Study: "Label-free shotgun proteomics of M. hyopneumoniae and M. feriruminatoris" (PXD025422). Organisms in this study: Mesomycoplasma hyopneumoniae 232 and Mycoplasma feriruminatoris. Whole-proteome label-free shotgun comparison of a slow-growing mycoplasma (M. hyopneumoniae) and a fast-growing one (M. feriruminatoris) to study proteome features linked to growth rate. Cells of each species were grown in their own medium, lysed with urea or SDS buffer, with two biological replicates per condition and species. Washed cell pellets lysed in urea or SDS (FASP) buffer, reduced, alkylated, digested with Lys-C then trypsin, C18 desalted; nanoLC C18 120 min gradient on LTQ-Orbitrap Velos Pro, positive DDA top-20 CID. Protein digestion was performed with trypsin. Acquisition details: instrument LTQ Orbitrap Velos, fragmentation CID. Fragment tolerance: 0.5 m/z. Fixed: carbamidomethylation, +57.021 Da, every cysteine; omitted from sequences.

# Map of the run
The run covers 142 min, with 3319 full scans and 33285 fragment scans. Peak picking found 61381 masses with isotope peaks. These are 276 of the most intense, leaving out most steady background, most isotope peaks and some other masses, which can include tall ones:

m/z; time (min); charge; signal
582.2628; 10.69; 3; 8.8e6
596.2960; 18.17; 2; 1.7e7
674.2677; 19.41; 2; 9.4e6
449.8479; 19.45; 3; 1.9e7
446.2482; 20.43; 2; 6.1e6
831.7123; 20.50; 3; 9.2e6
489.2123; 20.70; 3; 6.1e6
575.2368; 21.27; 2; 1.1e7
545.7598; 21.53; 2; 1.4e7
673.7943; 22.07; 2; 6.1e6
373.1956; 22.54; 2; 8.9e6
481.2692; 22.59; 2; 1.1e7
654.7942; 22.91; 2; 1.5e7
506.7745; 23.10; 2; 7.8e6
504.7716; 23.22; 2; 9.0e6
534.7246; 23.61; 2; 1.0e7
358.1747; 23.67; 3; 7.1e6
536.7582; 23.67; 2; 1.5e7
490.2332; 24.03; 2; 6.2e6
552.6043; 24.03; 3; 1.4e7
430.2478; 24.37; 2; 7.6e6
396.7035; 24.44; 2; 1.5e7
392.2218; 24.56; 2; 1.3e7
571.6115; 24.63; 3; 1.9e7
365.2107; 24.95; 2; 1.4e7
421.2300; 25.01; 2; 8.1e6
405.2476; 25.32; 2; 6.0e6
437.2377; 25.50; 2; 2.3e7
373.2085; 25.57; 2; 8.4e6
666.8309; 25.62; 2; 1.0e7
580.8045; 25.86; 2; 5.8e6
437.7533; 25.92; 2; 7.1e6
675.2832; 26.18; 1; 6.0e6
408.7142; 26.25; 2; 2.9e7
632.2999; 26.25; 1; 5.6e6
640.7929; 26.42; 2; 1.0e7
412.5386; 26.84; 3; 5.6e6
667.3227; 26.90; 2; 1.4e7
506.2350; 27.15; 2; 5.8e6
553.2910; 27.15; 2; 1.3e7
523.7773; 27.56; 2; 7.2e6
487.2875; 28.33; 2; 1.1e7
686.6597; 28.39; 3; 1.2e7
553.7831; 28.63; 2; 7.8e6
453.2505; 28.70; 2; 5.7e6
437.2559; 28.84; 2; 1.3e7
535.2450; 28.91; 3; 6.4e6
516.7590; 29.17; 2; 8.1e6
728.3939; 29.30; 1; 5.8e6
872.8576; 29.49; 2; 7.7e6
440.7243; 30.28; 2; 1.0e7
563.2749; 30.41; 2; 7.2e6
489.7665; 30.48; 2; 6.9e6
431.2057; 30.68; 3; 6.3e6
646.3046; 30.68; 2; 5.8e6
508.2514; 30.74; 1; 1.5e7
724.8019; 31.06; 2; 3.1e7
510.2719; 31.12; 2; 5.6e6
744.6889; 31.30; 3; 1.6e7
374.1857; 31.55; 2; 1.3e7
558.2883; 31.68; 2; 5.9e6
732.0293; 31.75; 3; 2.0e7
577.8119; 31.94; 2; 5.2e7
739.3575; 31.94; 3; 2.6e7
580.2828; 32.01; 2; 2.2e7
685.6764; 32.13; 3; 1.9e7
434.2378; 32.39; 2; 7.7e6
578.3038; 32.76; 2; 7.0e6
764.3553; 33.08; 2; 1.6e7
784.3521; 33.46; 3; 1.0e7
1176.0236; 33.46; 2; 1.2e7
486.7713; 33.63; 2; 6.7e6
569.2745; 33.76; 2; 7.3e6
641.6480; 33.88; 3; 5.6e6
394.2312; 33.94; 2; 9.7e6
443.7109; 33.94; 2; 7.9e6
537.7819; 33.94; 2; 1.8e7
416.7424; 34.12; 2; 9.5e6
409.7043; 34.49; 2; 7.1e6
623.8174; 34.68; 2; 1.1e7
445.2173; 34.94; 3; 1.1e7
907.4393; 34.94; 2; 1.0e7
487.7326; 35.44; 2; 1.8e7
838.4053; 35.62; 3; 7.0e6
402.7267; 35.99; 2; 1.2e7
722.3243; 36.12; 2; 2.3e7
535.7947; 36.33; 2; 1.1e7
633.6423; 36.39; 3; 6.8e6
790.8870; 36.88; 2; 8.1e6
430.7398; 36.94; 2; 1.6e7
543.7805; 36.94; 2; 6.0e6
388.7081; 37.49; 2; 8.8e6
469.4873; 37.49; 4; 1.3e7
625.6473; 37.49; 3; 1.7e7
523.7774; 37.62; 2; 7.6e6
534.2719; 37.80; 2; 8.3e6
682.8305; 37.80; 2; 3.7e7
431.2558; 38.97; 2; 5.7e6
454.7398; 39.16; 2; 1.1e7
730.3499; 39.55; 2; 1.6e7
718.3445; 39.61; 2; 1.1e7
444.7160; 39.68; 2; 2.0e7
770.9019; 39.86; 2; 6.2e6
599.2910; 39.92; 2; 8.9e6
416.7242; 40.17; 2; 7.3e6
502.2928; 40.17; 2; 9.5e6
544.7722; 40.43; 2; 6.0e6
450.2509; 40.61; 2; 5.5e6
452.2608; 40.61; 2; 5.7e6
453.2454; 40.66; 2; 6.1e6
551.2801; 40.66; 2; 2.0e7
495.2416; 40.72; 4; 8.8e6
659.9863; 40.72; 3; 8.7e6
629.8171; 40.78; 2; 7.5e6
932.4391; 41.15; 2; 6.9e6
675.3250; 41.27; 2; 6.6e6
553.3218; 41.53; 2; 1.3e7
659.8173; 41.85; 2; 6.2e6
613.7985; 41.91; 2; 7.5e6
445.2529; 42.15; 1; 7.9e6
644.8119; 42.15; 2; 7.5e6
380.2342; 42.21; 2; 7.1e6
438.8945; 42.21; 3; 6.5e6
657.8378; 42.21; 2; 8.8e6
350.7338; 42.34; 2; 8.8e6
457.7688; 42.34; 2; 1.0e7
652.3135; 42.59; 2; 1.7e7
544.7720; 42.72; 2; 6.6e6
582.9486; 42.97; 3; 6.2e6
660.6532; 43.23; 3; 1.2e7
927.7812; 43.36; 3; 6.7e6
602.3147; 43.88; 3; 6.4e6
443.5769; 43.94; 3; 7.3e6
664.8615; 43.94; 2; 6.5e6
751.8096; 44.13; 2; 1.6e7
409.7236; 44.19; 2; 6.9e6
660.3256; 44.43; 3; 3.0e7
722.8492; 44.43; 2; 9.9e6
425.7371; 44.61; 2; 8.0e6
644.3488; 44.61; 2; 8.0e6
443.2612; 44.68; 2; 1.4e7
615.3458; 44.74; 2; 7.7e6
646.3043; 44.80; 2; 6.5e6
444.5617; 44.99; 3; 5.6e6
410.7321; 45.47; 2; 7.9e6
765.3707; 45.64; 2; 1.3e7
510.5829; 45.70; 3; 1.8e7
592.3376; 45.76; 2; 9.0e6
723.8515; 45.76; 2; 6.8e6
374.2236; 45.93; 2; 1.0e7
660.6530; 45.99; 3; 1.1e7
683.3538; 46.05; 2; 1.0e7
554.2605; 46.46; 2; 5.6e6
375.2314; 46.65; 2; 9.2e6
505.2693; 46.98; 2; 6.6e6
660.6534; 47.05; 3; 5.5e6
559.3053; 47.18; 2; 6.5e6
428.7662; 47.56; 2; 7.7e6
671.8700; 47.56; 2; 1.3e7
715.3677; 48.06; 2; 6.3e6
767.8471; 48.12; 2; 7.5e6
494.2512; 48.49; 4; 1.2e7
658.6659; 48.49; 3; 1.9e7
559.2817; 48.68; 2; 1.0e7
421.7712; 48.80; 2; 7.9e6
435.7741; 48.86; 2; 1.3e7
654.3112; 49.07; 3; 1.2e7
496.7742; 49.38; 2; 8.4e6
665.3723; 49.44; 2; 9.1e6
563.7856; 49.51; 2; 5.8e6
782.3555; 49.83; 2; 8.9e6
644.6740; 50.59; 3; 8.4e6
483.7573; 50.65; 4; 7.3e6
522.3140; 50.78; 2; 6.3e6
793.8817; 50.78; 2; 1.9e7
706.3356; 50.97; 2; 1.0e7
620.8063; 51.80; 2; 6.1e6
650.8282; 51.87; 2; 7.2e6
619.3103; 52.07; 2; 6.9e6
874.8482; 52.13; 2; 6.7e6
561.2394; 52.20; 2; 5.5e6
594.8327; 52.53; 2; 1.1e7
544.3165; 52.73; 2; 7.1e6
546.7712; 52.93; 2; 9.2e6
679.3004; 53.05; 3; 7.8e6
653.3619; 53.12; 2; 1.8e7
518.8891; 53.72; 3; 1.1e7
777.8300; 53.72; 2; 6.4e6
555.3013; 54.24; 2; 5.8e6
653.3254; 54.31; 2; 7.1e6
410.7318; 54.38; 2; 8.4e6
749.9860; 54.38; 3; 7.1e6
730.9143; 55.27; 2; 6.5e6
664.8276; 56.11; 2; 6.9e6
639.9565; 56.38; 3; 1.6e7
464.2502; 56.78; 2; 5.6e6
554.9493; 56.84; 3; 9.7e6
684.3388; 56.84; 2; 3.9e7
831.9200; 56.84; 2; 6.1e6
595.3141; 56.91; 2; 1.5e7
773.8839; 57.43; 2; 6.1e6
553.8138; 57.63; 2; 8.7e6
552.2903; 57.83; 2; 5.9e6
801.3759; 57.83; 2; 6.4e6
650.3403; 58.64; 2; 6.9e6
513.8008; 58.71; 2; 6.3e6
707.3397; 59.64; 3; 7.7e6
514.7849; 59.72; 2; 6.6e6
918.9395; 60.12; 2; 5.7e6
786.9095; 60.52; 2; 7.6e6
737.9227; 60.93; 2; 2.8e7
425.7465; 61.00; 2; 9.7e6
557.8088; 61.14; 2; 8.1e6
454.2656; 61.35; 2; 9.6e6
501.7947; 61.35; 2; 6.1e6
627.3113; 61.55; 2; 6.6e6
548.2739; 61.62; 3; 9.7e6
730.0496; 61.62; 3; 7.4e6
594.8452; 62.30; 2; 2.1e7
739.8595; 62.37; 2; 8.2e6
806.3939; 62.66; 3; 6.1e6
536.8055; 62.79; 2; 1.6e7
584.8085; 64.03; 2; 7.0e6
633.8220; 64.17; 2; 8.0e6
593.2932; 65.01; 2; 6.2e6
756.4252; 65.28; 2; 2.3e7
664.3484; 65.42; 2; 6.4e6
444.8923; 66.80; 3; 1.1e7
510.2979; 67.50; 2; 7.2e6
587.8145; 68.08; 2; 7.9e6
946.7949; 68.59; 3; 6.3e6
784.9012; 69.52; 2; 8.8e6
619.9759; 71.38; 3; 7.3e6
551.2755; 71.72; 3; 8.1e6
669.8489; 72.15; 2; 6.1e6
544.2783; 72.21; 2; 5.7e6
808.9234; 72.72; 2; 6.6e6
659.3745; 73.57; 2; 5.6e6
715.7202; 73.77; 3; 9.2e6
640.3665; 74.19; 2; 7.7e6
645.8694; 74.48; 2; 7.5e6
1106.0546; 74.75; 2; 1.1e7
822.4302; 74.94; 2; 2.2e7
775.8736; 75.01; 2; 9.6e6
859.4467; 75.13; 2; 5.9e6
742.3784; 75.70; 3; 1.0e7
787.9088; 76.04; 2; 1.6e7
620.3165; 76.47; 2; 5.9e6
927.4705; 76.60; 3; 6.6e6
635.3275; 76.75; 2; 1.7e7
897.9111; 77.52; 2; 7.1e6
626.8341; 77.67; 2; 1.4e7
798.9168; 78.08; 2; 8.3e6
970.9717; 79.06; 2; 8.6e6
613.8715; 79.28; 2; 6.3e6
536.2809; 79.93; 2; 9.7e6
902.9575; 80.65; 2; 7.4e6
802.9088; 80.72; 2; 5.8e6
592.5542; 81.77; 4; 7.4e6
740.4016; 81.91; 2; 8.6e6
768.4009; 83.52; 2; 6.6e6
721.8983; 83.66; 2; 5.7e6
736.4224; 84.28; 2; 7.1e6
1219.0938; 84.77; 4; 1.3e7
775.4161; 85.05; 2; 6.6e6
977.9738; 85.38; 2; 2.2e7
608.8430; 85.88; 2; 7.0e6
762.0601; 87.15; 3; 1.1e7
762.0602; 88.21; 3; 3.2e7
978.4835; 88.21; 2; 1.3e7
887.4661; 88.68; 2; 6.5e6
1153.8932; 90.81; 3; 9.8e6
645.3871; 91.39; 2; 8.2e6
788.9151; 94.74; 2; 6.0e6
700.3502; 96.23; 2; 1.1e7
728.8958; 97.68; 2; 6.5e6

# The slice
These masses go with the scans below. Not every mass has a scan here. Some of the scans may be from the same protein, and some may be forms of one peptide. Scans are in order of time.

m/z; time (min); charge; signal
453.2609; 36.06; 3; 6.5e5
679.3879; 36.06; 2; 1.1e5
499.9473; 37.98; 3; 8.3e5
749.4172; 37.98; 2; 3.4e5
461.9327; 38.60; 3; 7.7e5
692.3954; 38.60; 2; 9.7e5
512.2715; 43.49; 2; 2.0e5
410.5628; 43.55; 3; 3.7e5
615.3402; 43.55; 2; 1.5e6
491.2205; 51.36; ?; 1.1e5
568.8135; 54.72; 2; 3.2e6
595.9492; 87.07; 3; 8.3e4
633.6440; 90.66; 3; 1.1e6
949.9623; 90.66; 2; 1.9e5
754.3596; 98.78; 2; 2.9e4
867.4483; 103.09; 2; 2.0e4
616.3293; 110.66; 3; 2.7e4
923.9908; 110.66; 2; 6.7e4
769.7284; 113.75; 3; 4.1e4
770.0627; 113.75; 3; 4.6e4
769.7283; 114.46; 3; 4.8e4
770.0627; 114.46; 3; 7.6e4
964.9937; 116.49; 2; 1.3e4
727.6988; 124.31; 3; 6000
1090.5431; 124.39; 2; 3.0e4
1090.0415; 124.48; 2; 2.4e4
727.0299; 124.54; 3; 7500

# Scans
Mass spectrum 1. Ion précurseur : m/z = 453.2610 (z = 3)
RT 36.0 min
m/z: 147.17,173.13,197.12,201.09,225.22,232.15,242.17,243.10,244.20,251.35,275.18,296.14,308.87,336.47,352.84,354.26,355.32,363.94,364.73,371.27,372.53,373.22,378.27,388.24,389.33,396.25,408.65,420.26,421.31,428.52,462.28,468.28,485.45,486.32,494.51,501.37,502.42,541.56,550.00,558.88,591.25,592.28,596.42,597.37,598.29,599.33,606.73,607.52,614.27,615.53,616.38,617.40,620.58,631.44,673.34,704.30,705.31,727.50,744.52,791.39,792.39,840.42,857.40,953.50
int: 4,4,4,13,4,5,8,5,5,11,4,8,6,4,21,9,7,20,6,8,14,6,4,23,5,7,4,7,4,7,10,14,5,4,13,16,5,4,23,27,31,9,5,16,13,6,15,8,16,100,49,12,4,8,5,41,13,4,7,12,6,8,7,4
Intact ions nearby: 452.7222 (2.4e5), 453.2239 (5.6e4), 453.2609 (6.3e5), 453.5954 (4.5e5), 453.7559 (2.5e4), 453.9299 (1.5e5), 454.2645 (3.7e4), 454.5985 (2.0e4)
Fragment matches: 147.17 = y1 +K, 275.18 = y2 +K, 388.24 = y3 +L, 501.37 = y4 +L, 251.35 = y4^2+, 308.87 = y5^2+ +D, 744.52 = y6 +Q, 372.53 = y6^2+, 494.51 = y8^2+ +NE, 558.88 = y9^2+ +E, 615.53 = y10^2+ +L, 242.17 = b2 +KL, 614.27 = b5 +ENE, 857.40 = b7 +QD, 363.94 = y6-H2O^2+, 550.00 = y9-H2O^2+, 225.22 = b2-NH3, 354.26 = b3-NH3, 468.28 = b4-NH3, 371.27 = b3 or y3-NH3, 389.33 = y3 isotope, 502.42 = y4 isotope
Peptide: KLENEQDLLKK
Match confidence: secure, 99%
Could also be: none
From: Protein GrpE (grpE, Q602D9, Mesomycoplasma hyopneumoniae)

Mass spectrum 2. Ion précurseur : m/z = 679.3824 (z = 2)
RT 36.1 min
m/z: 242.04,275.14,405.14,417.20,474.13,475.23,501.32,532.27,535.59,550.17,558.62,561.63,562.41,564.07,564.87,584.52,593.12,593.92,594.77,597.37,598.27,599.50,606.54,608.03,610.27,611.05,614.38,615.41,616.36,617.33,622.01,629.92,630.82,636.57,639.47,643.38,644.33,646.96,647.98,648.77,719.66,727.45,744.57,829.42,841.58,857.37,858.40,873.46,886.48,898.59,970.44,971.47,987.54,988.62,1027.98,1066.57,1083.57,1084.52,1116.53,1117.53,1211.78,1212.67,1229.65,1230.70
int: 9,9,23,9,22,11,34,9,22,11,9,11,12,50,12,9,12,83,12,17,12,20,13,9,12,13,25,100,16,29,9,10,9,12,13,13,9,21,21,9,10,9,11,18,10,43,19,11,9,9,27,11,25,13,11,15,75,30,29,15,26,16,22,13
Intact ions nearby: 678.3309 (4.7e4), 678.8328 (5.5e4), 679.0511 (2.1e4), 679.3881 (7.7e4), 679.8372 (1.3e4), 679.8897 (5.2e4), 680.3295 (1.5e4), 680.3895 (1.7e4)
Same neutral mass as scan 1, at another charge and at about the same time. Recurring here: scan 1's b2, b5, b7, y2, y4, y6 and y10^2+.
Fragment matches: 275.14 = y2 +KK, 501.32 = y4 +LL, 616.36 = y5 +D, 744.57 = y6 +Q, 873.46 = y7 +E, 987.54 = y8 +N, 1116.53 = y9 +E, 1229.65 = y10 +L, 615.41 = y10^2+, 242.04 = b2 +KL, 614.38 = b5 +ENE, 857.37 = b7 +QD, 970.44 = b8 +L, 1083.57 = b9 +L, 727.45 = y6-NH3, 1066.57 = b9-NH3, 829.42 = a7, 858.40 = b7 isotope, 971.47 = b8 isotope, 988.62 = y8 isotope, 1084.52 = b9 isotope, 1117.53 = y9 isotope, 1230.70 = y10 isotope
Peptide: KLENEQDLLKK
Match confidence: probable, 90%
Could also be: none
From: Protein GrpE (grpE, Q602D9, Mesomycoplasma hyopneumoniae)

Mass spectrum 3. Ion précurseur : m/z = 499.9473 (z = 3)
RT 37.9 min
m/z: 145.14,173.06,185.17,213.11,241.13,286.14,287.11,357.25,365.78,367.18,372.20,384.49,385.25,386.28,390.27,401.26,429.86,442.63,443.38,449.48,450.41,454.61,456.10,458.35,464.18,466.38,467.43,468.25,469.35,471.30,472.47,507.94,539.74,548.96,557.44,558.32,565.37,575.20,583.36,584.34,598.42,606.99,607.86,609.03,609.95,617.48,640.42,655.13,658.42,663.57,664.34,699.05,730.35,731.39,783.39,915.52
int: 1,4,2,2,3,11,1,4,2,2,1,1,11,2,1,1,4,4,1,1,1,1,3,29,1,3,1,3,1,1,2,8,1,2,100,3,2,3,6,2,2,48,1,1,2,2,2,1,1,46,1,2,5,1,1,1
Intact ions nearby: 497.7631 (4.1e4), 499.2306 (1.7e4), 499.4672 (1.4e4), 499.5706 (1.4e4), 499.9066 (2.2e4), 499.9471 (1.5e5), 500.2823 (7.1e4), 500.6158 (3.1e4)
Fragment matches: 730.35 = y6, 429.86 = y7^2+ +K, 458.35 = y8^2+ +G, 507.94 = y9^2+ +V, 557.44 = y10^2+ +V, 606.99 = y11^2+ +V, 663.57 = y12^2+ +L, 442.63 = y12^3+, 173.06 = b2 +TA, 286.14 = b3 +L, 385.25 = b4 +V, 583.36 = b6 +VV, 367.18 = b4-H2O, 357.25 = a4, 386.28 = b4 isotope, 584.34 = b6 isotope, 731.39 = y6 isotope
Peptide: TALVVVGKPNEEKN
Match confidence: secure, 99%
Could also be: none
From: Protein GrpE (grpE, Q602D9, Mesomycoplasma hyopneumoniae)

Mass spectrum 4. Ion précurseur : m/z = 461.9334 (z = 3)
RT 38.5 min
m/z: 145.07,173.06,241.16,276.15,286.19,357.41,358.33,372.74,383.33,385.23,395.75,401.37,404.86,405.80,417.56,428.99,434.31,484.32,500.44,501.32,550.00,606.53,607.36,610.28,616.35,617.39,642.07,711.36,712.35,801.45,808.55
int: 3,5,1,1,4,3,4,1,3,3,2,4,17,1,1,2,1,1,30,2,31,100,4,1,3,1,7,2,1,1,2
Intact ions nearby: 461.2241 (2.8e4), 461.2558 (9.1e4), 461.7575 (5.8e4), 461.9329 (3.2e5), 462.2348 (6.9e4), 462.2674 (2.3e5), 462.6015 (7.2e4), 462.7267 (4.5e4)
Compared with scan 3, the neutral mass is about 114.04 Da lighter. Recurring here: scan 3's b2, b3 and b4. Moved by the same mass, divided by the ion's charge: scan 3's y6 to 616.35 (y5 here), y8^2+ to 401.37 (y7^2+ here), y10^2+ to 500.44 (y9^2+ here), y11^2+ to 550.00 (y10^2+ here), y12^2+ to 606.53 (y11^2+ here).
Fragment matches: 616.35 = y5, 801.45 = y7 +GK, 401.37 = y7^2+, 500.44 = y9^2+ +VV, 550.00 = y10^2+ +V, 606.53 = y11^2+ +L, 404.86 = y11^3+, 642.07 = y12^2+ +A, 173.06 = b2 +TA, 286.19 = b3 +L, 385.23 = b4 +V, 484.32 = b5 +V, 145.07 = a2, 617.39 = y5 isotope
Peptide: TALVVVGKPNEEK
Match confidence: secure, 99%
Could also be: none
From: Protein GrpE (grpE, Q602D9, Mesomycoplasma hyopneumoniae)

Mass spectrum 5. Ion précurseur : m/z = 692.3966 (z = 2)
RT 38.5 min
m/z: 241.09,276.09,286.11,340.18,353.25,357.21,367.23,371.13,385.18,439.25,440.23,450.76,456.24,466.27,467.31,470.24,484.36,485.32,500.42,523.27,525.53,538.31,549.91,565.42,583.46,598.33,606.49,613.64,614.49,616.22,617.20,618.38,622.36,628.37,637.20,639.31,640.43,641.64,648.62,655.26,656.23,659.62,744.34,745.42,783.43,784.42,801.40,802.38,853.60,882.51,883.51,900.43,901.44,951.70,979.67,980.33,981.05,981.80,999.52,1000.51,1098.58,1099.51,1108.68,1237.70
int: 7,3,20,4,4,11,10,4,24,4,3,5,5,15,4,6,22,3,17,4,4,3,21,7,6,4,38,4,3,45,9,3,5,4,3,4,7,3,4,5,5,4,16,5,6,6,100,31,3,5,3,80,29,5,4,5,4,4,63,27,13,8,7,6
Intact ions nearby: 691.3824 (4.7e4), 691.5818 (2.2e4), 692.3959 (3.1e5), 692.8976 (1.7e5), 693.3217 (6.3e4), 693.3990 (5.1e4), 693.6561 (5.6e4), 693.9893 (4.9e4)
The same neutral mass as scan 4, in a different charge state and at about the same time. The peaks in common include scan 4's b3, b4, b5, y5, y7, y9^2+, y10^2+ and y11^2+.
Fragment matches: 276.09 = y2 +EK, 616.22 = y5 +PNE, 744.34 = y6 +K, 801.40 = y7 +G, 900.43 = y8 +V, 450.76 = y8^2+, 999.52 = y9 +V, 500.42 = y9^2+, 1098.58 = y10 +V, 549.91 = y10^2+, 606.49 = y11^2+ +L, 286.11 = b3 +TAL, 385.18 = b4 +V, 484.36 = b5 +V, 583.46 = b6 +V, 640.43 = b7 +G, 979.67 = b10 +KPN, 1108.68 = b11 +E, 1237.70 = b12 +E, 598.33 = y5-H2O, 783.43 = y7-H2O, 784.42 = y7-NH3, 882.51 = y8-H2O, 367.23 = b4-H2O, 466.27 = b5-H2O, 565.42 = b6-H2O, 622.36 = b7-H2O, 357.21 = a4, 456.24 = a5, 467.31 = b5-H2O isotope, 485.32 = b5 isotope, 617.20 = y5 isotope, 745.42 = y6 isotope, 802.38 = y7 isotope, 901.44 = y8 isotope, 1000.51 = y9 isotope, 1099.51 = y10 isotope
Peptide: TALVVVGKPNEEK
Match confidence: secure, 99%
Could also be: none
From: Protein GrpE (grpE, Q602D9, Mesomycoplasma hyopneumoniae)

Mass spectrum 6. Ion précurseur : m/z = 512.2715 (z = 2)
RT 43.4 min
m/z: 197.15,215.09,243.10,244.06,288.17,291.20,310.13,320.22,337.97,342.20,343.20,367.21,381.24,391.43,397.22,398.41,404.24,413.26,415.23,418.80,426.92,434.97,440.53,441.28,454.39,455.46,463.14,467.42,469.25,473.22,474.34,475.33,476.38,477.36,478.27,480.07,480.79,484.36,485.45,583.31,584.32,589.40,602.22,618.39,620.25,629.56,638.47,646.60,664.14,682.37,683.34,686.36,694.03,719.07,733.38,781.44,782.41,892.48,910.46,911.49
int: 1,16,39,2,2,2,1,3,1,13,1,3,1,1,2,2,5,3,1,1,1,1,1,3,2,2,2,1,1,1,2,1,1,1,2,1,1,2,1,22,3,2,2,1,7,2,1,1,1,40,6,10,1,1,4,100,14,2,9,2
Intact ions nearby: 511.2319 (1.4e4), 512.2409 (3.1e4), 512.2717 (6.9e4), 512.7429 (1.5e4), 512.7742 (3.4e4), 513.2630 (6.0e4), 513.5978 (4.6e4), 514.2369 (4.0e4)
Fragment matches: 367.21 = y3 +GYK, 583.31 = y5 +SE, 682.37 = y6 +V, 781.44 = y7 +V, 910.46 = y8 +E, 243.10 = b2 +IE, 342.20 = b3 +V, 441.28 = b4 +V, 215.09 = a2, 413.26 = a4, 686.36 = a7, 584.32 = y5 isotope, 683.34 = y6 isotope, 782.41 = y7 isotope, 911.49 = y8 isotope
Peptide: IEVVSEGYK
Match confidence: uncertain, 50%
Could also be: LEVVSEGYK - uncertain, 50%
From: Protein GrpE (grpE, Q602D9, Mesomycoplasma hyopneumoniae)

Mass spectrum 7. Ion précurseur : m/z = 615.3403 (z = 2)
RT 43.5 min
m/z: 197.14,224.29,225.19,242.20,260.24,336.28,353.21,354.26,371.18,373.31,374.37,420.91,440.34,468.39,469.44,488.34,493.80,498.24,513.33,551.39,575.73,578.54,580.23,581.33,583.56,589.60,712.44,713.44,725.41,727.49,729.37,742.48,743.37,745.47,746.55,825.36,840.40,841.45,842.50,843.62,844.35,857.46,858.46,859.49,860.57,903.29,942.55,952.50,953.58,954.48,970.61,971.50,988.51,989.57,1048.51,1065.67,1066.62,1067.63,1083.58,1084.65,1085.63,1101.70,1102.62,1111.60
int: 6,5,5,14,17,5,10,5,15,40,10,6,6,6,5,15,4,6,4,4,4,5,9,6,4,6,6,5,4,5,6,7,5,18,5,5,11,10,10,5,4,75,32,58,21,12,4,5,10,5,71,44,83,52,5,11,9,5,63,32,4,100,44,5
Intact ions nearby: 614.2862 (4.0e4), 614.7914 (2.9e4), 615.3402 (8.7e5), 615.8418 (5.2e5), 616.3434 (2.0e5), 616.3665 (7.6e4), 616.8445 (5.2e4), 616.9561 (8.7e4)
Against scan 2, the neutral mass is about 128.08 Da lighter. Shared peaks include that scan's b2, b7, b8 and b9. Shifted by that mass: that scan's y4 to 373.31 (y3 here), y5 to 488.34 (y4 here), y7 to 745.47 (y6 here), y8 to 859.49 (y7 here), y9 to 988.51 (y8 here).
Fragment matches: 260.24 = y2 +LK, 373.31 = y3 +L, 488.34 = y4 +D, 745.47 = y6 +EQ, 859.49 = y7 +N, 988.51 = y8 +E, 1101.70 = y9 +L, 551.39 = y9^2+, 242.20 = b2 +KL, 371.18 = b3 +E, 742.48 = b6 +NEQ, 857.46 = b7 +D, 970.61 = b8 +L, 1083.58 = b9 +L, 727.49 = y6-H2O, 842.50 = y7-NH3, 224.29 = b2-H2O, 353.21 = b3-H2O, 468.39 = b4-NH3, 725.41 = b6-NH3, 840.40 = b7-NH3, 952.50 = b8-H2O, 953.58 = b8-NH3, 1065.67 = b9-H2O, 942.55 = a8, 374.37 = y3 isotope, 746.55 = y6 isotope, 843.62 = y7-NH3 isotope, 858.46 = b7 isotope, 860.57 = y7 isotope, 954.48 = b8-NH3 isotope, 971.50 = b8 isotope, 989.57 = y8 isotope, 1084.65 = b9 isotope, 1102.62 = y9 isotope
Peptide: KLENEQDLLK
Match confidence: secure, 99%
Could also be: none
From: Protein GrpE (grpE, Q602D9, Mesomycoplasma hyopneumoniae)

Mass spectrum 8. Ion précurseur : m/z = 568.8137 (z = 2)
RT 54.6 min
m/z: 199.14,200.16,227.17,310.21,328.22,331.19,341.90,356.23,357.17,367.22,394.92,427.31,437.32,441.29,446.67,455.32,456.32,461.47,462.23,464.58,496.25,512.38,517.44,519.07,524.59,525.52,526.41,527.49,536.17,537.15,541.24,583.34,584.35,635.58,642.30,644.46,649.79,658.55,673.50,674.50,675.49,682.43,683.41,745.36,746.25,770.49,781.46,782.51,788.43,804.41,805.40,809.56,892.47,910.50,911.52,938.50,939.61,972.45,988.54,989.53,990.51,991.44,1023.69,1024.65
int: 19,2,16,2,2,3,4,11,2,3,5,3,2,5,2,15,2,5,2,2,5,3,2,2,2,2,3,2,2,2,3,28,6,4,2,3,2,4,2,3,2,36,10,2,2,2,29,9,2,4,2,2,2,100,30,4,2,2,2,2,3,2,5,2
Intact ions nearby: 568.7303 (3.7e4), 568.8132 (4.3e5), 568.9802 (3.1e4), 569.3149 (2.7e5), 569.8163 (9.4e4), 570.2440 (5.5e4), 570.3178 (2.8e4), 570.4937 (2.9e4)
Fragment matches: 310.21 = y2 +YK, 367.22 = y3 +G, 496.25 = y4 +E, 583.34 = y5 +S, 682.43 = y6 +V, 341.90 = y6^2+, 781.46 = y7 +V, 910.50 = y8 +E, 1023.69 = y9 +I, 512.38 = y9^2+, 227.17 = b2 +II, 356.23 = b3 +E, 455.32 = b4 +V, 770.49 = b7 +VSE, 990.51 = b9 +GY, 892.47 = y8-H2O, 437.32 = b4-H2O, 199.14 = a2, 427.31 = a4, 526.41 = a5, 357.17 = b3 isotope, 456.32 = b4 isotope, 584.35 = y5 isotope, 683.41 = y6 isotope, 782.51 = y7 isotope, 911.52 = y8 isotope, 991.44 = b9 isotope, 1024.65 = y9 isotope
Peptide: IIEVVSEGYK
Match confidence: uncertain, 50%
Could also be: ILEVVSEGYK - uncertain, 50%
From: Protein GrpE (grpE, Q602D9, Mesomycoplasma hyopneumoniae)

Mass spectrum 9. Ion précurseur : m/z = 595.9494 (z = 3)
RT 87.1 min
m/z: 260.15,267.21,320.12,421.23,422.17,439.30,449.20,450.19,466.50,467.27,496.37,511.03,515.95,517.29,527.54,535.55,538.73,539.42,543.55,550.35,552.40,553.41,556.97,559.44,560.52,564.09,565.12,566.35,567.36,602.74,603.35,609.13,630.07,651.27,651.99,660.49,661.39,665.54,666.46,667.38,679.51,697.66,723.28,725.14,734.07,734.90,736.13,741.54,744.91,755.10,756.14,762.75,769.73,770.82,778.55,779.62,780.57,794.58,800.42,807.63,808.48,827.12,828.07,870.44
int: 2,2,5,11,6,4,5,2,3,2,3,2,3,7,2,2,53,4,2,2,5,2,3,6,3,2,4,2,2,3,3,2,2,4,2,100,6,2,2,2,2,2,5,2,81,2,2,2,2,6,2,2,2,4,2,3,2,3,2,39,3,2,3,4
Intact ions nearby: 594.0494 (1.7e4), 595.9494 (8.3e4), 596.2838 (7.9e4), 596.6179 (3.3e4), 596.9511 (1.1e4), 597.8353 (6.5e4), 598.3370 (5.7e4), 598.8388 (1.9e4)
Fragment matches: 260.15 = y2 +IK, 794.58 = y6, 515.95 = y8^2+ +VH, 559.44 = y9^2+ +S, 660.49 = y11^2+ +DS, 734.07 = y12^2+ +F, 807.63 = y13^2+ +F, 538.73 = y13^3+, 320.12 = b3 +GDF, 449.20 = b4-H2O, 450.19 = b4-H2O isotope
Peptide: GDFFDSSVHEIYEIK
Match confidence: secure, 99%
Could also be: none
From: Protein GrpE (grpE, Q602D9, Mesomycoplasma hyopneumoniae)

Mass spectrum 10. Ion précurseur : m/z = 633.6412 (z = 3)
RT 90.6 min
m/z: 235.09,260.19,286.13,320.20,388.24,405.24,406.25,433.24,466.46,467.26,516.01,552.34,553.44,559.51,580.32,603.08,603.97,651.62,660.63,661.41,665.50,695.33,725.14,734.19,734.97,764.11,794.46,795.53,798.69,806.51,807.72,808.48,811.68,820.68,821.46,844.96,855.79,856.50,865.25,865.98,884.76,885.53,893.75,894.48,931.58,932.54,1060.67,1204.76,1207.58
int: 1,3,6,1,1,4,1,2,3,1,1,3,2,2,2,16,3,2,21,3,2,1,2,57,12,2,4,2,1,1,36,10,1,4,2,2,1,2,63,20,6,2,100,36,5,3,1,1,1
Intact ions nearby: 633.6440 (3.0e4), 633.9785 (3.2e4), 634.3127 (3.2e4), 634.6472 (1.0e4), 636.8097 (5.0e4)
Compared with scan 9, this peptide measures about 113.08 Da heavier. Recurring here: scan 9's y2, y6, y9^2+, y11^2+, y12^2+ and y13^2+. Moved by the same mass: scan 9's b3 to 433.24 (b4 here).
Fragment matches: 260.19 = y2 +IK, 552.34 = y4 +YE, 665.50 = y5 +I, 794.46 = y6 +E, 931.58 = y7 +H, 466.46 = y7^2+, 559.51 = y9^2+ +SV, 603.08 = y10^2+ +S, 660.63 = y11^2+ +D, 734.19 = y12^2+ +F, 807.72 = y13^2+ +F, 865.25 = y14^2+ +D, 893.75 = y15^2+ +G, 286.13 = b3 +IGD, 433.24 = b4 +F, 580.32 = b5 +F, 820.68 = b14^2+, 405.24 = a4, 795.53 = y6 isotope, 932.54 = y7 isotope
Peptide: IGDFFDSSVHEIYEIK
Match confidence: secure, 99%
Could also be: none
From: Protein GrpE (grpE, Q602D9, Mesomycoplasma hyopneumoniae)

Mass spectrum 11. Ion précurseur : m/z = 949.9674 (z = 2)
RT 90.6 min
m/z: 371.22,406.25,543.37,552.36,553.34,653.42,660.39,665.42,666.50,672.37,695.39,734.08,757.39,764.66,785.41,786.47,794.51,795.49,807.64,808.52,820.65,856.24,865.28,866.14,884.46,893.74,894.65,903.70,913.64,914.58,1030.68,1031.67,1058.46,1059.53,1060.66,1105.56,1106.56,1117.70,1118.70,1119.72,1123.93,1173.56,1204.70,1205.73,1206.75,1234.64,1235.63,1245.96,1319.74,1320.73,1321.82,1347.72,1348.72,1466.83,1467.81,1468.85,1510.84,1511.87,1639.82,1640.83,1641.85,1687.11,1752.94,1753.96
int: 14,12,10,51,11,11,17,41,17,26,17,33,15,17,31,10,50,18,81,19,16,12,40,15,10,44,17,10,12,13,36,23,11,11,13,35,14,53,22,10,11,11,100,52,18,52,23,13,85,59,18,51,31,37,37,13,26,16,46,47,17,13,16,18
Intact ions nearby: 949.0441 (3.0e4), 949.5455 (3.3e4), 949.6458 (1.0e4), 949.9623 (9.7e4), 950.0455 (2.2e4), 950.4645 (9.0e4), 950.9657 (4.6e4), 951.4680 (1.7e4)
Same neutral mass as scan 10, at another charge and at about the same time. Shared peaks include that scan's y4, y5, y6, y11^2+, y12^2+, y13^2+, y14^2+ and y15^2+.
Fragment matches: 552.36 = y4, 665.42 = y5 +I, 794.51 = y6 +E, 1030.68 = y8 +VH, 1117.70 = y9 +S, 1204.70 = y10 +S, 1319.74 = y11 +D, 660.39 = y11^2+, 1466.83 = y12 +F, 734.08 = y12^2+, 807.64 = y13^2+ +F, 865.28 = y14^2+ +D, 893.74 = y15^2+ +G, 695.39 = b6, 1105.56 = b10, 1234.64 = b11 +E, 1347.72 = b12 +I, 1510.84 = b13 +Y, 1639.82 = b14 +E, 820.65 = b14^2+, 1752.94 = b15 +I, 371.22 = y3-H2O, 913.64 = y7-H2O, 914.58 = y7-NH3, 884.46 = y15-H2O^2+, 553.34 = y4 isotope, 666.50 = y5 isotope, 795.49 = y6 isotope, 1031.67 = y8 isotope, 1106.56 = b10 isotope, 1118.70 = y9 isotope, 1205.73 = y10 isotope, 1235.63 = b11 isotope, 1320.73 = y11 isotope, 1348.72 = b12 isotope, 1467.81 = y12 isotope, 1511.87 = b13 isotope, 1640.83 = b14 isotope, 1753.96 = b15 isotope
Peptide: IGDFFDSSVHEIYEIK
Match confidence: probable, 90%
Could also be: none
From: Protein GrpE (grpE, Q602D9, Mesomycoplasma hyopneumoniae)

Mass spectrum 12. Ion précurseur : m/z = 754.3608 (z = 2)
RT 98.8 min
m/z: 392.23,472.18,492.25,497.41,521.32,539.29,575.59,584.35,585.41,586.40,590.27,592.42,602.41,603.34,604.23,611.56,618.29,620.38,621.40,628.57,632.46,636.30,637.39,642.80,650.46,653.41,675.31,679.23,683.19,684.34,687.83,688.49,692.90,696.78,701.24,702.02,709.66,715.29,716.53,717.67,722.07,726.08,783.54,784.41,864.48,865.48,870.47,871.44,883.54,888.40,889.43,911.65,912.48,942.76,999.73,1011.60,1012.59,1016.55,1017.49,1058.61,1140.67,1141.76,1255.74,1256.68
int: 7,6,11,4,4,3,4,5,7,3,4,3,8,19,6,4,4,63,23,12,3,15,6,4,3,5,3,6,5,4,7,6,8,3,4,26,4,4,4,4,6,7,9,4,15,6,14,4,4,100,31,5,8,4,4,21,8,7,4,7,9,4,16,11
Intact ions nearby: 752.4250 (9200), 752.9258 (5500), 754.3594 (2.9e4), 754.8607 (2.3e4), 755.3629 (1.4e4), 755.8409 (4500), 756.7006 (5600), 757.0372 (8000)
Fragment matches: 888.40 = y7, 1016.55 = y8 +Q, 492.25 = b4, 620.38 = b5 +Q, 864.48 = b7 +PF, 1011.60 = b8 +F, 1140.67 = b9 +E, 1255.74 = b10 +D, 628.57 = b10^2+, 702.02 = b11^2+ +F, 870.47 = y7-H2O, 602.41 = b5-H2O, 603.34 = b5-NH3, 692.90 = b11-H2O^2+, 592.42 = a5, 604.23 = b5-NH3 isotope, 621.40 = b5 isotope, 865.48 = b7 isotope, 871.44 = y7-H2O isotope, 889.43 = y7 isotope, 1012.59 = b8 isotope, 1017.49 = y8 isotope, 1141.76 = b9 isotope, 1256.68 = b10 isotope
Peptide: KYSLQPFFEDFS
Match confidence: secure, 99%
Could also be: none
From: Protein GrpE (grpE, Q602D9, Mesomycoplasma hyopneumoniae)

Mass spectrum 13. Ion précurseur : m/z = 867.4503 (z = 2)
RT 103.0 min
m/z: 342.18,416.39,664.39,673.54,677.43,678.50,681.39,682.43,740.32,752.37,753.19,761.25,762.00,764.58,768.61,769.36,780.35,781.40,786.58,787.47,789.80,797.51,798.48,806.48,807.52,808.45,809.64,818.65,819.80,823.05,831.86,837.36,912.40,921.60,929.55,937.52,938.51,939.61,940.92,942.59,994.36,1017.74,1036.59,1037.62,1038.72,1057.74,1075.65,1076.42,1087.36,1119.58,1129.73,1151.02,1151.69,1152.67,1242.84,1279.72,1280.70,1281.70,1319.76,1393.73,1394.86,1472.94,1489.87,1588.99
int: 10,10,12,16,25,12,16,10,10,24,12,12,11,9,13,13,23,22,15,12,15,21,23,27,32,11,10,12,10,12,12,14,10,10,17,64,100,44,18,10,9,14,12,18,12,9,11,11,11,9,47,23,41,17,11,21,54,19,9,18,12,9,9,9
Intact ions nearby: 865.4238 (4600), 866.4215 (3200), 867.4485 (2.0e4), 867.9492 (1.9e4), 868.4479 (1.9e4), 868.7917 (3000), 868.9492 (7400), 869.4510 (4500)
Fragment matches: 416.39 = y4, 677.43 = y6 +NF, 806.48 = y7 +E, 937.52 = y8 +M, 1036.59 = y9 +V, 1279.72 = y11 +EN, 342.18 = b3 +VNQ, 797.51 = b7, 681.39 = b6-NH3, 780.35 = b7-NH3, 678.50 = y6 isotope
Peptide: VNQIENVMENFGLVK
Match confidence: secure, 99%
Could also be: none
From: Protein GrpE (grpE, Q602D9, Mesomycoplasma hyopneumoniae)

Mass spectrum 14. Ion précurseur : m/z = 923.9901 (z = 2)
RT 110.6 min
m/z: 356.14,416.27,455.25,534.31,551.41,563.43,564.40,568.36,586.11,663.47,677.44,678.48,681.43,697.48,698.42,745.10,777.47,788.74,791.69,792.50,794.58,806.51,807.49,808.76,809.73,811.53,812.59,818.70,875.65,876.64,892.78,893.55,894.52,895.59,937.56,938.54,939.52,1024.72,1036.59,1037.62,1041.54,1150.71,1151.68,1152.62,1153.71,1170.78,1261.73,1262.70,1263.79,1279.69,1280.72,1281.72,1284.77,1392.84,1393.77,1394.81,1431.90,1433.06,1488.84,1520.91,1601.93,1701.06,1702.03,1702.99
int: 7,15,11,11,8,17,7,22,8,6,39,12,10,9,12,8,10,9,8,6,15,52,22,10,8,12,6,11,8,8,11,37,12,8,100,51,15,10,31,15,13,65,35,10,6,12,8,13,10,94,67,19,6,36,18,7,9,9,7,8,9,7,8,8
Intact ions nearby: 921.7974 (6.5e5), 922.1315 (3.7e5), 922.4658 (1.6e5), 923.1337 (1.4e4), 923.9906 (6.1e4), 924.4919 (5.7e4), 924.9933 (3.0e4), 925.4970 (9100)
Compared with scan 13, this peptide measures about 113.08 Da heavier. Shared peaks include scan 13's y4, y6, y7, y8, y9 and y11. Shifted by that mass: scan 13's b3 to 455.25 (b4 here).
Fragment matches: 416.27 = y4, 563.43 = y5 +F, 677.44 = y6 +N, 806.51 = y7 +E, 937.56 = y8 +M, 1036.59 = y9 +V, 1150.71 = y10 +N, 1279.69 = y11 +E, 1392.84 = y12 +I, 1520.91 = y13 +Q, 455.25 = b4, 568.36 = b5 +I, 697.48 = b6 +E, 811.53 = b7 +N, 1041.54 = b9 +VM, 1170.78 = b10 +E, 1284.77 = b11 +N, 1431.90 = b12 +F, 1488.84 = b13 +G, 1601.93 = b14 +L, 1701.06 = b15 +V, 1261.73 = y11-H2O, 1262.70 = y11-NH3, 551.41 = b5-NH3, 794.58 = b7-NH3, 893.55 = b8-NH3, 564.40 = y5 isotope, 678.48 = y6 isotope, 807.49 = y7 isotope, 812.59 = b7 isotope, 894.52 = b8-NH3 isotope, 938.54 = y8 isotope, 1037.62 = y9 isotope, 1151.68 = y10 isotope, 1263.79 = y11-NH3 isotope, 1280.72 = y11 isotope, 1393.77 = y12 isotope, 1433.06 = b12 isotope, 1702.03 = b15 isotope
Peptide: LVNQIENVMENFGLVK
Match confidence: secure, 99%
Could also be: none
From: Protein GrpE (grpE, Q602D9, Mesomycoplasma hyopneumoniae)

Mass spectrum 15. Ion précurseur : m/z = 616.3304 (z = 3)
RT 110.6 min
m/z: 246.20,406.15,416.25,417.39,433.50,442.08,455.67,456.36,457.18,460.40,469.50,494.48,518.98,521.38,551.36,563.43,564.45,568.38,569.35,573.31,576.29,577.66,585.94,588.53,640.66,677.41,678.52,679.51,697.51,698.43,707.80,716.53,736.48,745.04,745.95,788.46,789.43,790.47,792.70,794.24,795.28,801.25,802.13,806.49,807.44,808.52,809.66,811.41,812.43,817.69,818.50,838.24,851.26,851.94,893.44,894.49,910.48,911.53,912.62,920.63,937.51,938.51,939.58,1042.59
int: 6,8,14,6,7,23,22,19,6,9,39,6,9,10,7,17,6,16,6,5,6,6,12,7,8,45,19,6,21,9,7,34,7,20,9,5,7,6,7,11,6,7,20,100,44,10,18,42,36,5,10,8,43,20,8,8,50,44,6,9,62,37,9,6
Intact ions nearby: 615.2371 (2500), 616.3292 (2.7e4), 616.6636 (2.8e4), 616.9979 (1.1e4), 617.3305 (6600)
Same neutral mass as scan 14, in a different charge state and at about the same time. The peaks in common include scan 14's b5, b6, b7, y4, y5, y6, y7 and y8.
Fragment matches: 246.20 = y2 +VK, 416.25 = y4 +GL, 563.43 = y5 +F, 677.41 = y6 +N, 806.49 = y7 +E, 937.51 = y8 +M, 469.50 = y8^2+, 518.98 = y9^2+ +V, 568.38 = b5, 697.51 = b6 +E, 811.41 = b7 +N, 910.48 = b8 +V, 455.67 = b8^2+, 521.38 = b9^2+ +M, 585.94 = b10^2+ +E, 716.53 = b12^2+ +NF, 745.04 = b13^2+ +G, 851.26 = b15^2+ +LV, 788.46 = y7-H2O, 789.43 = y7-NH3, 460.40 = y8-H2O^2+, 551.36 = b5-NH3, 564.45 = y5 isotope, 569.35 = b5 isotope, 678.52 = y6 isotope, 698.43 = b6 isotope, 807.44 = y7 isotope, 938.51 = y8 isotope
Peptide: LVNQIENVMENFGLVK
Match confidence: secure, 99%
Could also be: none
From: Protein GrpE (grpE, Q602D9, Mesomycoplasma hyopneumoniae)

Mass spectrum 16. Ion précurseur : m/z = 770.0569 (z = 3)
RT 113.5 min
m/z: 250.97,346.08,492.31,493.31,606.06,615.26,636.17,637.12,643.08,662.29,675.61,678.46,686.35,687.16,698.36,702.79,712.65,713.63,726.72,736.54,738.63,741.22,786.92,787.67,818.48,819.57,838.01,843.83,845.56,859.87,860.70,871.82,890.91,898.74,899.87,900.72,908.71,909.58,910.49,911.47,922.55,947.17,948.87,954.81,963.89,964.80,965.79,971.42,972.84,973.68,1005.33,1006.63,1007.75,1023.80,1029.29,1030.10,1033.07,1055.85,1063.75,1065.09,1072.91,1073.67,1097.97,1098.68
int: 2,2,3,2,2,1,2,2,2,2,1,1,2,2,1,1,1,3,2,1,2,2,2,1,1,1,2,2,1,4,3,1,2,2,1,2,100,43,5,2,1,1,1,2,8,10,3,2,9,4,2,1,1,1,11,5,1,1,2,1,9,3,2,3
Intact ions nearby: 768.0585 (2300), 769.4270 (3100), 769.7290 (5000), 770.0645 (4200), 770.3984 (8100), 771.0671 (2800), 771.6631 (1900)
Fragment matches: 713.63 = y12^2+, 786.92 = y13^2+ +F, 908.71 = y15^2+ +PF, 972.84 = y16^2+ +Q, 1029.29 = y17^2+ +L, 492.31 = b4, 964.80 = y16-NH3^2+, 346.08 = b3-H2O, 838.01 = b14-H2O^2+, 1072.91 = y18^2+ or b18-H2O^2+
Peptide: YSLQPFFEDFSSPFLN[Deamidated]LKK
Match confidence: favoured, 75%
Could also be: none
From: Protein GrpE (grpE, Q602D9, Mesomycoplasma hyopneumoniae), if the peptide is right

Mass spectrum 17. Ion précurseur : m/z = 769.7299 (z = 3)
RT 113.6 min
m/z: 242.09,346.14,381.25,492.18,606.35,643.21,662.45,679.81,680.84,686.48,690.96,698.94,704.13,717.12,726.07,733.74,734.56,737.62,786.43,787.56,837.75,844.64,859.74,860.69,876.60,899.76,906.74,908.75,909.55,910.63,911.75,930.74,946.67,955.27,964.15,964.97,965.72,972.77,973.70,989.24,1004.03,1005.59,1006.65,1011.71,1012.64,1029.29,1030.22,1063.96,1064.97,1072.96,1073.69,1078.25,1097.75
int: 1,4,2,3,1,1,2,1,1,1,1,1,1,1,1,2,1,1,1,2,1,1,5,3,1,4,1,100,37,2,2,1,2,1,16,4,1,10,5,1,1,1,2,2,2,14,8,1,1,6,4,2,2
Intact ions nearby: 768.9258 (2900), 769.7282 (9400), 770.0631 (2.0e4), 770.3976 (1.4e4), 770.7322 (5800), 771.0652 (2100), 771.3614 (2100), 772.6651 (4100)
Fragment matches: 859.74 = y7, 908.75 = y15^2+, 972.77 = y16^2+ +Q, 1029.29 = y17^2+ +L, 1072.96 = y18^2+ +S, 492.18 = b4, 899.76 = y15-H2O^2+, 346.14 = b3-H2O, 860.69 = y7 isotope
Peptide: YSLQPFFEDFSSPFLNLKK
Match confidence: secure, 99%
Could also be: none
From: Protein GrpE (grpE, Q602D9, Mesomycoplasma hyopneumoniae)

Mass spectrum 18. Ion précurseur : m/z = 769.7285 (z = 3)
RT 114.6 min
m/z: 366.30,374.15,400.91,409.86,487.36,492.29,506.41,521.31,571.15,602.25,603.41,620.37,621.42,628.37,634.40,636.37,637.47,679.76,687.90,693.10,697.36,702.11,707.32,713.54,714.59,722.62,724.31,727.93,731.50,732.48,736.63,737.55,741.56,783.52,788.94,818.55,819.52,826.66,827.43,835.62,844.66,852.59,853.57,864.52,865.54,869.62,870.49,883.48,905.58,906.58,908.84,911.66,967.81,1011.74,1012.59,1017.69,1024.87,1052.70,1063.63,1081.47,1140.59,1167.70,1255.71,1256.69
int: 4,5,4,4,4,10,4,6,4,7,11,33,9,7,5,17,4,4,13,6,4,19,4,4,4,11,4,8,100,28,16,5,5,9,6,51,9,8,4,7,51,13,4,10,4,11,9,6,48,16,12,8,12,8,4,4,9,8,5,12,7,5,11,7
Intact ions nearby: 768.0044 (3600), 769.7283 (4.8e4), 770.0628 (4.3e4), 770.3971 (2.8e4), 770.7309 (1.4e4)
Against scan 12, the neutral mass is about 799.46 Da heavier. The peaks in common include scan 12's b4, b5, b7, b9, b10, b10^2+ and b11^2+.
Fragment matches: 374.15 = y3 +NLK, 487.36 = y4 +L, 634.40 = y5 +F, 731.50 = y6 +P, 366.30 = y6^2+, 818.55 = y7 +S, 409.86 = y7^2+, 905.58 = y8 +S, 1052.70 = y9 +F, 1167.70 = y10 +D, 722.62 = y12^2+ +FE, 844.66 = y14^2+ +PF, 908.84 = y15^2+ +Q, 492.29 = b4, 620.37 = b5 +Q, 864.52 = b7 +PF, 506.41 = b8^2+ +F, 1140.59 = b9 +E, 1255.71 = b10 +D, 628.37 = b10^2+, 702.11 = b11^2+ +F, 788.94 = b13^2+ +SS, 967.81 = b16^2+ +PFL, 1024.87 = b17^2+ +N, 603.41 = b5-NH3, 736.63 = b12-H2O^2+, 621.42 = b5 isotope, 732.48 = y6 isotope, 819.52 = y7 isotope, 865.54 = b7 isotope, 906.58 = y8 isotope, 1256.69 = b10 isotope
Peptide: KYSLQPFFEDFSSPFLNLK
Match confidence: secure, 99%
Could also be: none
From: Protein GrpE (grpE, Q602D9, Mesomycoplasma hyopneumoniae)

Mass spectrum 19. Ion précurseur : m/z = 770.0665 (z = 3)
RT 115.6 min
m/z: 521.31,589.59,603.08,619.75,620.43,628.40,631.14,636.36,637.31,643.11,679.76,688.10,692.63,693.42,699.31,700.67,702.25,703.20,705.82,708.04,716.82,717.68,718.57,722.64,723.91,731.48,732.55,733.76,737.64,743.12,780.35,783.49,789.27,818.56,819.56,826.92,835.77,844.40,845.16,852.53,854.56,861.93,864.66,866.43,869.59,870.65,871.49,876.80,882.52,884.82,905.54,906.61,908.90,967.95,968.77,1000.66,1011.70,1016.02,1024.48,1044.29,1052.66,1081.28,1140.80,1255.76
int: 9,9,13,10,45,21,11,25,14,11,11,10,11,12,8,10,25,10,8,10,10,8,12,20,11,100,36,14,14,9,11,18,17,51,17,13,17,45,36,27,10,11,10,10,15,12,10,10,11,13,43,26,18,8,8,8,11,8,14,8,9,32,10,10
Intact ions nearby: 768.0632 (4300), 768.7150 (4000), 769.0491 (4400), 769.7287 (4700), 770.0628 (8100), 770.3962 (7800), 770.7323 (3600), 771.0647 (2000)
Fragment matches: 731.48 = y6, 818.56 = y7 +S, 905.54 = y8 +S, 1052.66 = y9 +F, 722.64 = y12^2+ +FED, 844.40 = y14^2+ +PF, 620.43 = b5, 1011.70 = b8 +PFF, 1255.76 = b10 +ED, 628.40 = b10^2+, 1024.48 = b17^2+, 1081.28 = b18^2+ +L, 732.55 = y6 isotope, 819.56 = y7 isotope, 906.61 = y8 isotope
Peptide: KYSLQPFFEDFSSPFLNLK with an M+1 precursor
Match confidence: secure, 99%
Could also be: none
From: Protein GrpE (grpE, Q602D9, Mesomycoplasma hyopneumoniae)

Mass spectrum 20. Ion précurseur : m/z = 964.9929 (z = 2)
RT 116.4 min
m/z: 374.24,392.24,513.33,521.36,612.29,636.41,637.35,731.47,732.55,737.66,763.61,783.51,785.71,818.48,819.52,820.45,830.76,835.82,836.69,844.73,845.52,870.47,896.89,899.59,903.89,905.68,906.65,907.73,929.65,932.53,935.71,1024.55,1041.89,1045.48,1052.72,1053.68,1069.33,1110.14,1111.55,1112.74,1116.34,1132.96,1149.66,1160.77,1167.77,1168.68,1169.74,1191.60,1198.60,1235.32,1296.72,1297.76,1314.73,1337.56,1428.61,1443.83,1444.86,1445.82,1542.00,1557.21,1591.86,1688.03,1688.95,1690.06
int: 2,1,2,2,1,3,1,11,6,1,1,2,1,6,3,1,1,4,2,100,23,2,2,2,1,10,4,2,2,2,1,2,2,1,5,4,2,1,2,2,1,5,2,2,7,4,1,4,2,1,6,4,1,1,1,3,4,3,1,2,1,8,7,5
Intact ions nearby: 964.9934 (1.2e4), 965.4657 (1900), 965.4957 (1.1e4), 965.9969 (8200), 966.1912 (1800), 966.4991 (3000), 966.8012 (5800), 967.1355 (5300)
Compared with scan 18, the neutral mass is about 378.19 Da lighter. Shared peaks include scan 18's y6, y7, y8, y9, y10 and y14^2+.
Fragment matches: 731.47 = y6, 818.48 = y7 +S, 905.68 = y8 +S, 1052.72 = y9 +F, 1167.77 = y10 +D, 1296.72 = y11 +E, 1443.83 = y12 +F, 1688.03 = y14 +PF, 844.73 = y14^2+, 1149.66 = y10-H2O, 732.55 = y6 isotope, 819.52 = y7 isotope, 906.65 = y8 isotope, 1053.68 = y9 isotope, 1168.68 = y10 isotope, 1297.76 = y11 isotope, 1688.95 = y14 isotope
Peptide: LQPFFEDFSSPFLNLK
Match confidence: secure, 99%
Could also be: none
From: Protein GrpE (grpE, Q602D9, Mesomycoplasma hyopneumoniae)

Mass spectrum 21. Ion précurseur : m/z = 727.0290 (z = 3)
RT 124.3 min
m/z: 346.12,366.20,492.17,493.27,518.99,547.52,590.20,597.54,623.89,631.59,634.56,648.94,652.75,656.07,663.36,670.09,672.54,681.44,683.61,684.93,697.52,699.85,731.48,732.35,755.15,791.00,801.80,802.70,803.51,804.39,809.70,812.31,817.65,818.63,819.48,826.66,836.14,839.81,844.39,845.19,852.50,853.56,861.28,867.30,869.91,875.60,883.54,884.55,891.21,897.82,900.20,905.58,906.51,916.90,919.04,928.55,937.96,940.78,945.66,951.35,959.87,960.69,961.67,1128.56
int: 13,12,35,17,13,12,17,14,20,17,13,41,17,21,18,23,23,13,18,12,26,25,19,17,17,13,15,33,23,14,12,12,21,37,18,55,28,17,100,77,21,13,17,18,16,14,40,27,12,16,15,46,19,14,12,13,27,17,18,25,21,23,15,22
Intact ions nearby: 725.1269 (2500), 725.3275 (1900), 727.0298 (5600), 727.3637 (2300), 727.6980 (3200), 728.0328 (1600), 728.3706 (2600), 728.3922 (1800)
Compared with scan 18, the neutral mass is about 128.10 Da lighter. Recurring here: that scan's y5, y6, y7, y8 and y14^2+. Shifted by that mass, divided by the ion's charge: that scan's b5 to 492.17 (b4 here), b17^2+ to 960.69 (b16^2+ here).
Fragment matches: 634.56 = y5, 731.48 = y6 +P, 818.63 = y7 +S, 905.58 = y8 +S, 648.94 = y11^2+ +EDF, 844.39 = y14^2+ +PFF, 492.17 = b4, 883.54 = b7 +PFF, 681.44 = b11^2+, 960.69 = b16^2+, 819.48 = y7 isotope, 884.55 = b7 isotope, 906.51 = y8 isotope
Peptide: YSLQPFFEDFSSPFLNLK
Match confidence: probable, 90%
Could also be: none
From: Protein GrpE (grpE, Q602D9, Mesomycoplasma hyopneumoniae)

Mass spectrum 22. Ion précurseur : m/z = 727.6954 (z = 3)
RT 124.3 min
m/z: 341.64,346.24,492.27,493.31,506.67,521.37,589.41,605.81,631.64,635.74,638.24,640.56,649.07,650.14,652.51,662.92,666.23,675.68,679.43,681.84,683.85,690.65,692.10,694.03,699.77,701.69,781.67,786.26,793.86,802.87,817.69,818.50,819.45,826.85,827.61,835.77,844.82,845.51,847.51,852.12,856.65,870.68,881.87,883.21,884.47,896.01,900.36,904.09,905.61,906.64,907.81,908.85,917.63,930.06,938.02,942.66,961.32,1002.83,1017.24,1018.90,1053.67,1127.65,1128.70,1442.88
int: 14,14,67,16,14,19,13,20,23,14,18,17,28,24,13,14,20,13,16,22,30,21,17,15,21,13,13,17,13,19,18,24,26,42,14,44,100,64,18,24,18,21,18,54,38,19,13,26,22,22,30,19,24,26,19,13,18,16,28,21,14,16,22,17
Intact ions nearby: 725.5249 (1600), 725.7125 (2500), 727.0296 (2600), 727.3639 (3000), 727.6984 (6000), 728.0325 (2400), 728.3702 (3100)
Fragment matches: 819.45 = y7, 1053.67 = y9 +FS, 844.82 = y14^2+, 492.27 = b4, 589.41 = b5 +P, 883.21 = b7 +FF, 1127.65 = b9 +ED, 961.32 = b16^2+, 346.24 = b3-H2O, 493.31 = b4 isotope
Peptide: YSLQPFFEDFSSPFLN[Deamidated]LK with an M+1 precursor
Match confidence: outside chance, 35%
Could also be: YSLQ[Deamidated]PFFEDFSSPFLNLK with an M+1 precursor - outside chance, 15%
From: Protein GrpE (grpE, Q602D9, Mesomycoplasma hyopneumoniae), if the peptide is right

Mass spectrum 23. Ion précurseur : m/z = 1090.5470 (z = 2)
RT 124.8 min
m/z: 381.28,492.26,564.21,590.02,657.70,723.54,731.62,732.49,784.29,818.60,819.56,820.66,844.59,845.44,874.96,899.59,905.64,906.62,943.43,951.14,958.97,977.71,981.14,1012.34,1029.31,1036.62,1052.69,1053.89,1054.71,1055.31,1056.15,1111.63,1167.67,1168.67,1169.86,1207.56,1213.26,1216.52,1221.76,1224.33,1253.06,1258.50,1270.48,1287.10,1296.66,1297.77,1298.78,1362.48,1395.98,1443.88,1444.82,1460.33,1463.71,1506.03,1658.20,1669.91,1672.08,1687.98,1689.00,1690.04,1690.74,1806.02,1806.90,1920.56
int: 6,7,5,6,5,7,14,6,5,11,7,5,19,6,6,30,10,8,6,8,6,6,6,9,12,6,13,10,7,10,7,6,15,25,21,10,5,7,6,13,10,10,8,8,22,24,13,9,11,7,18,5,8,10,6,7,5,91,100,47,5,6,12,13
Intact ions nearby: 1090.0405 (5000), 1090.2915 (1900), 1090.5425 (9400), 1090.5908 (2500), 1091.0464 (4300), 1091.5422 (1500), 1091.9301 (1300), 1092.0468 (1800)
Fragment matches: 731.62 = y6, 818.60 = y7 +S, 905.64 = y8 +S, 1052.69 = y9 +F, 1167.67 = y10 +D, 1296.66 = y11 +E, 1443.88 = y12 +F, 1687.98 = y14 +PF, 844.59 = y14^2+, 492.26 = b4, 1806.02 = b15, 1669.91 = y14-H2O, 899.59 = y15-H2O^2+, 732.49 = y6 isotope, 819.56 = y7 isotope, 1689.00 = y14 isotope
Peptide: YSLQPFFEDFSSPFLNLK with an M+1 precursor
Match confidence: secure, 98%
Could also be: none
From: Protein GrpE (grpE, Q602D9, Mesomycoplasma hyopneumoniae)

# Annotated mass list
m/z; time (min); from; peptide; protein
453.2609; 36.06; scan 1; KLENEQDLLKK; grpE
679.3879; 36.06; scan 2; KLENEQDLLKK; grpE
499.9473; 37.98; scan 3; TALVVVGKPNEEKN; grpE
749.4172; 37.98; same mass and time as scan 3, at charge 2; TALVVVGKPNEEKN; grpE
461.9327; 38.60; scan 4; TALVVVGKPNEEK; grpE
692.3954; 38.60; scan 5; TALVVVGKPNEEK; grpE
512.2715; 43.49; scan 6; IEVVSEGYK (I or L uncertain); grpE
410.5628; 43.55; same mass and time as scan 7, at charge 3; KLENEQDLLK; grpE
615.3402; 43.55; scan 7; KLENEQDLLK; grpE
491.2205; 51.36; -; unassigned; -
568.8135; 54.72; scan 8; IIEVVSEGYK (I or L uncertain); grpE
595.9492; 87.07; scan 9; GDFFDSSVHEIYEIK; grpE
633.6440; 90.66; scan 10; IGDFFDSSVHEIYEIK; grpE
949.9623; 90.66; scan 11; IGDFFDSSVHEIYEIK; grpE
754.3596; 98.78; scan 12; KYSLQPFFEDFS; grpE
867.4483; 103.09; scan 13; VNQIENVMENFGLVK; grpE
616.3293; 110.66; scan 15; LVNQIENVMENFGLVK; grpE
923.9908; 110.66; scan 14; LVNQIENVMENFGLVK; grpE
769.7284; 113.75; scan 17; YSLQPFFEDFSSPFLNLKK; grpE
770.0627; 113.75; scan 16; YSLQPFFEDFSSPFLN[Deamidated]LKK (uncertain); grpE, if the peptide is right
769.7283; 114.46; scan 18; KYSLQPFFEDFSSPFLNLK; grpE
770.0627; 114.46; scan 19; KYSLQPFFEDFSSPFLNLK with an M+1 precursor; grpE
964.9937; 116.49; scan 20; LQPFFEDFSSPFLNLK; grpE
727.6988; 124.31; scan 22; YSLQPFFEDFSSPFLN[Deamidated]LK with an M+1 precursor (only a guess); grpE, if the peptide is right
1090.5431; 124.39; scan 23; YSLQPFFEDFSSPFLNLK with an M+1 precursor; grpE
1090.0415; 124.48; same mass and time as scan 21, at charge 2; YSLQPFFEDFSSPFLNLK; grpE
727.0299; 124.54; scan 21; YSLQPFFEDFSSPFLNLK; grpE

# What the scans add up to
- Scans 1, 2, 3, 4, 5, 6, 7, 8, 9, 10, 11, 12, 13, 14, 15, 17, 18, 19, 20, 21 and 23: 15 peptides of Protein GrpE (grpE, Q602D9, Mesomycoplasma hyopneumoniae). These scans cover residues 124-153, 176-191, 196-211, 218-227 and 235-248 of its 248 residues. Scans 16 and 22 may belong here too.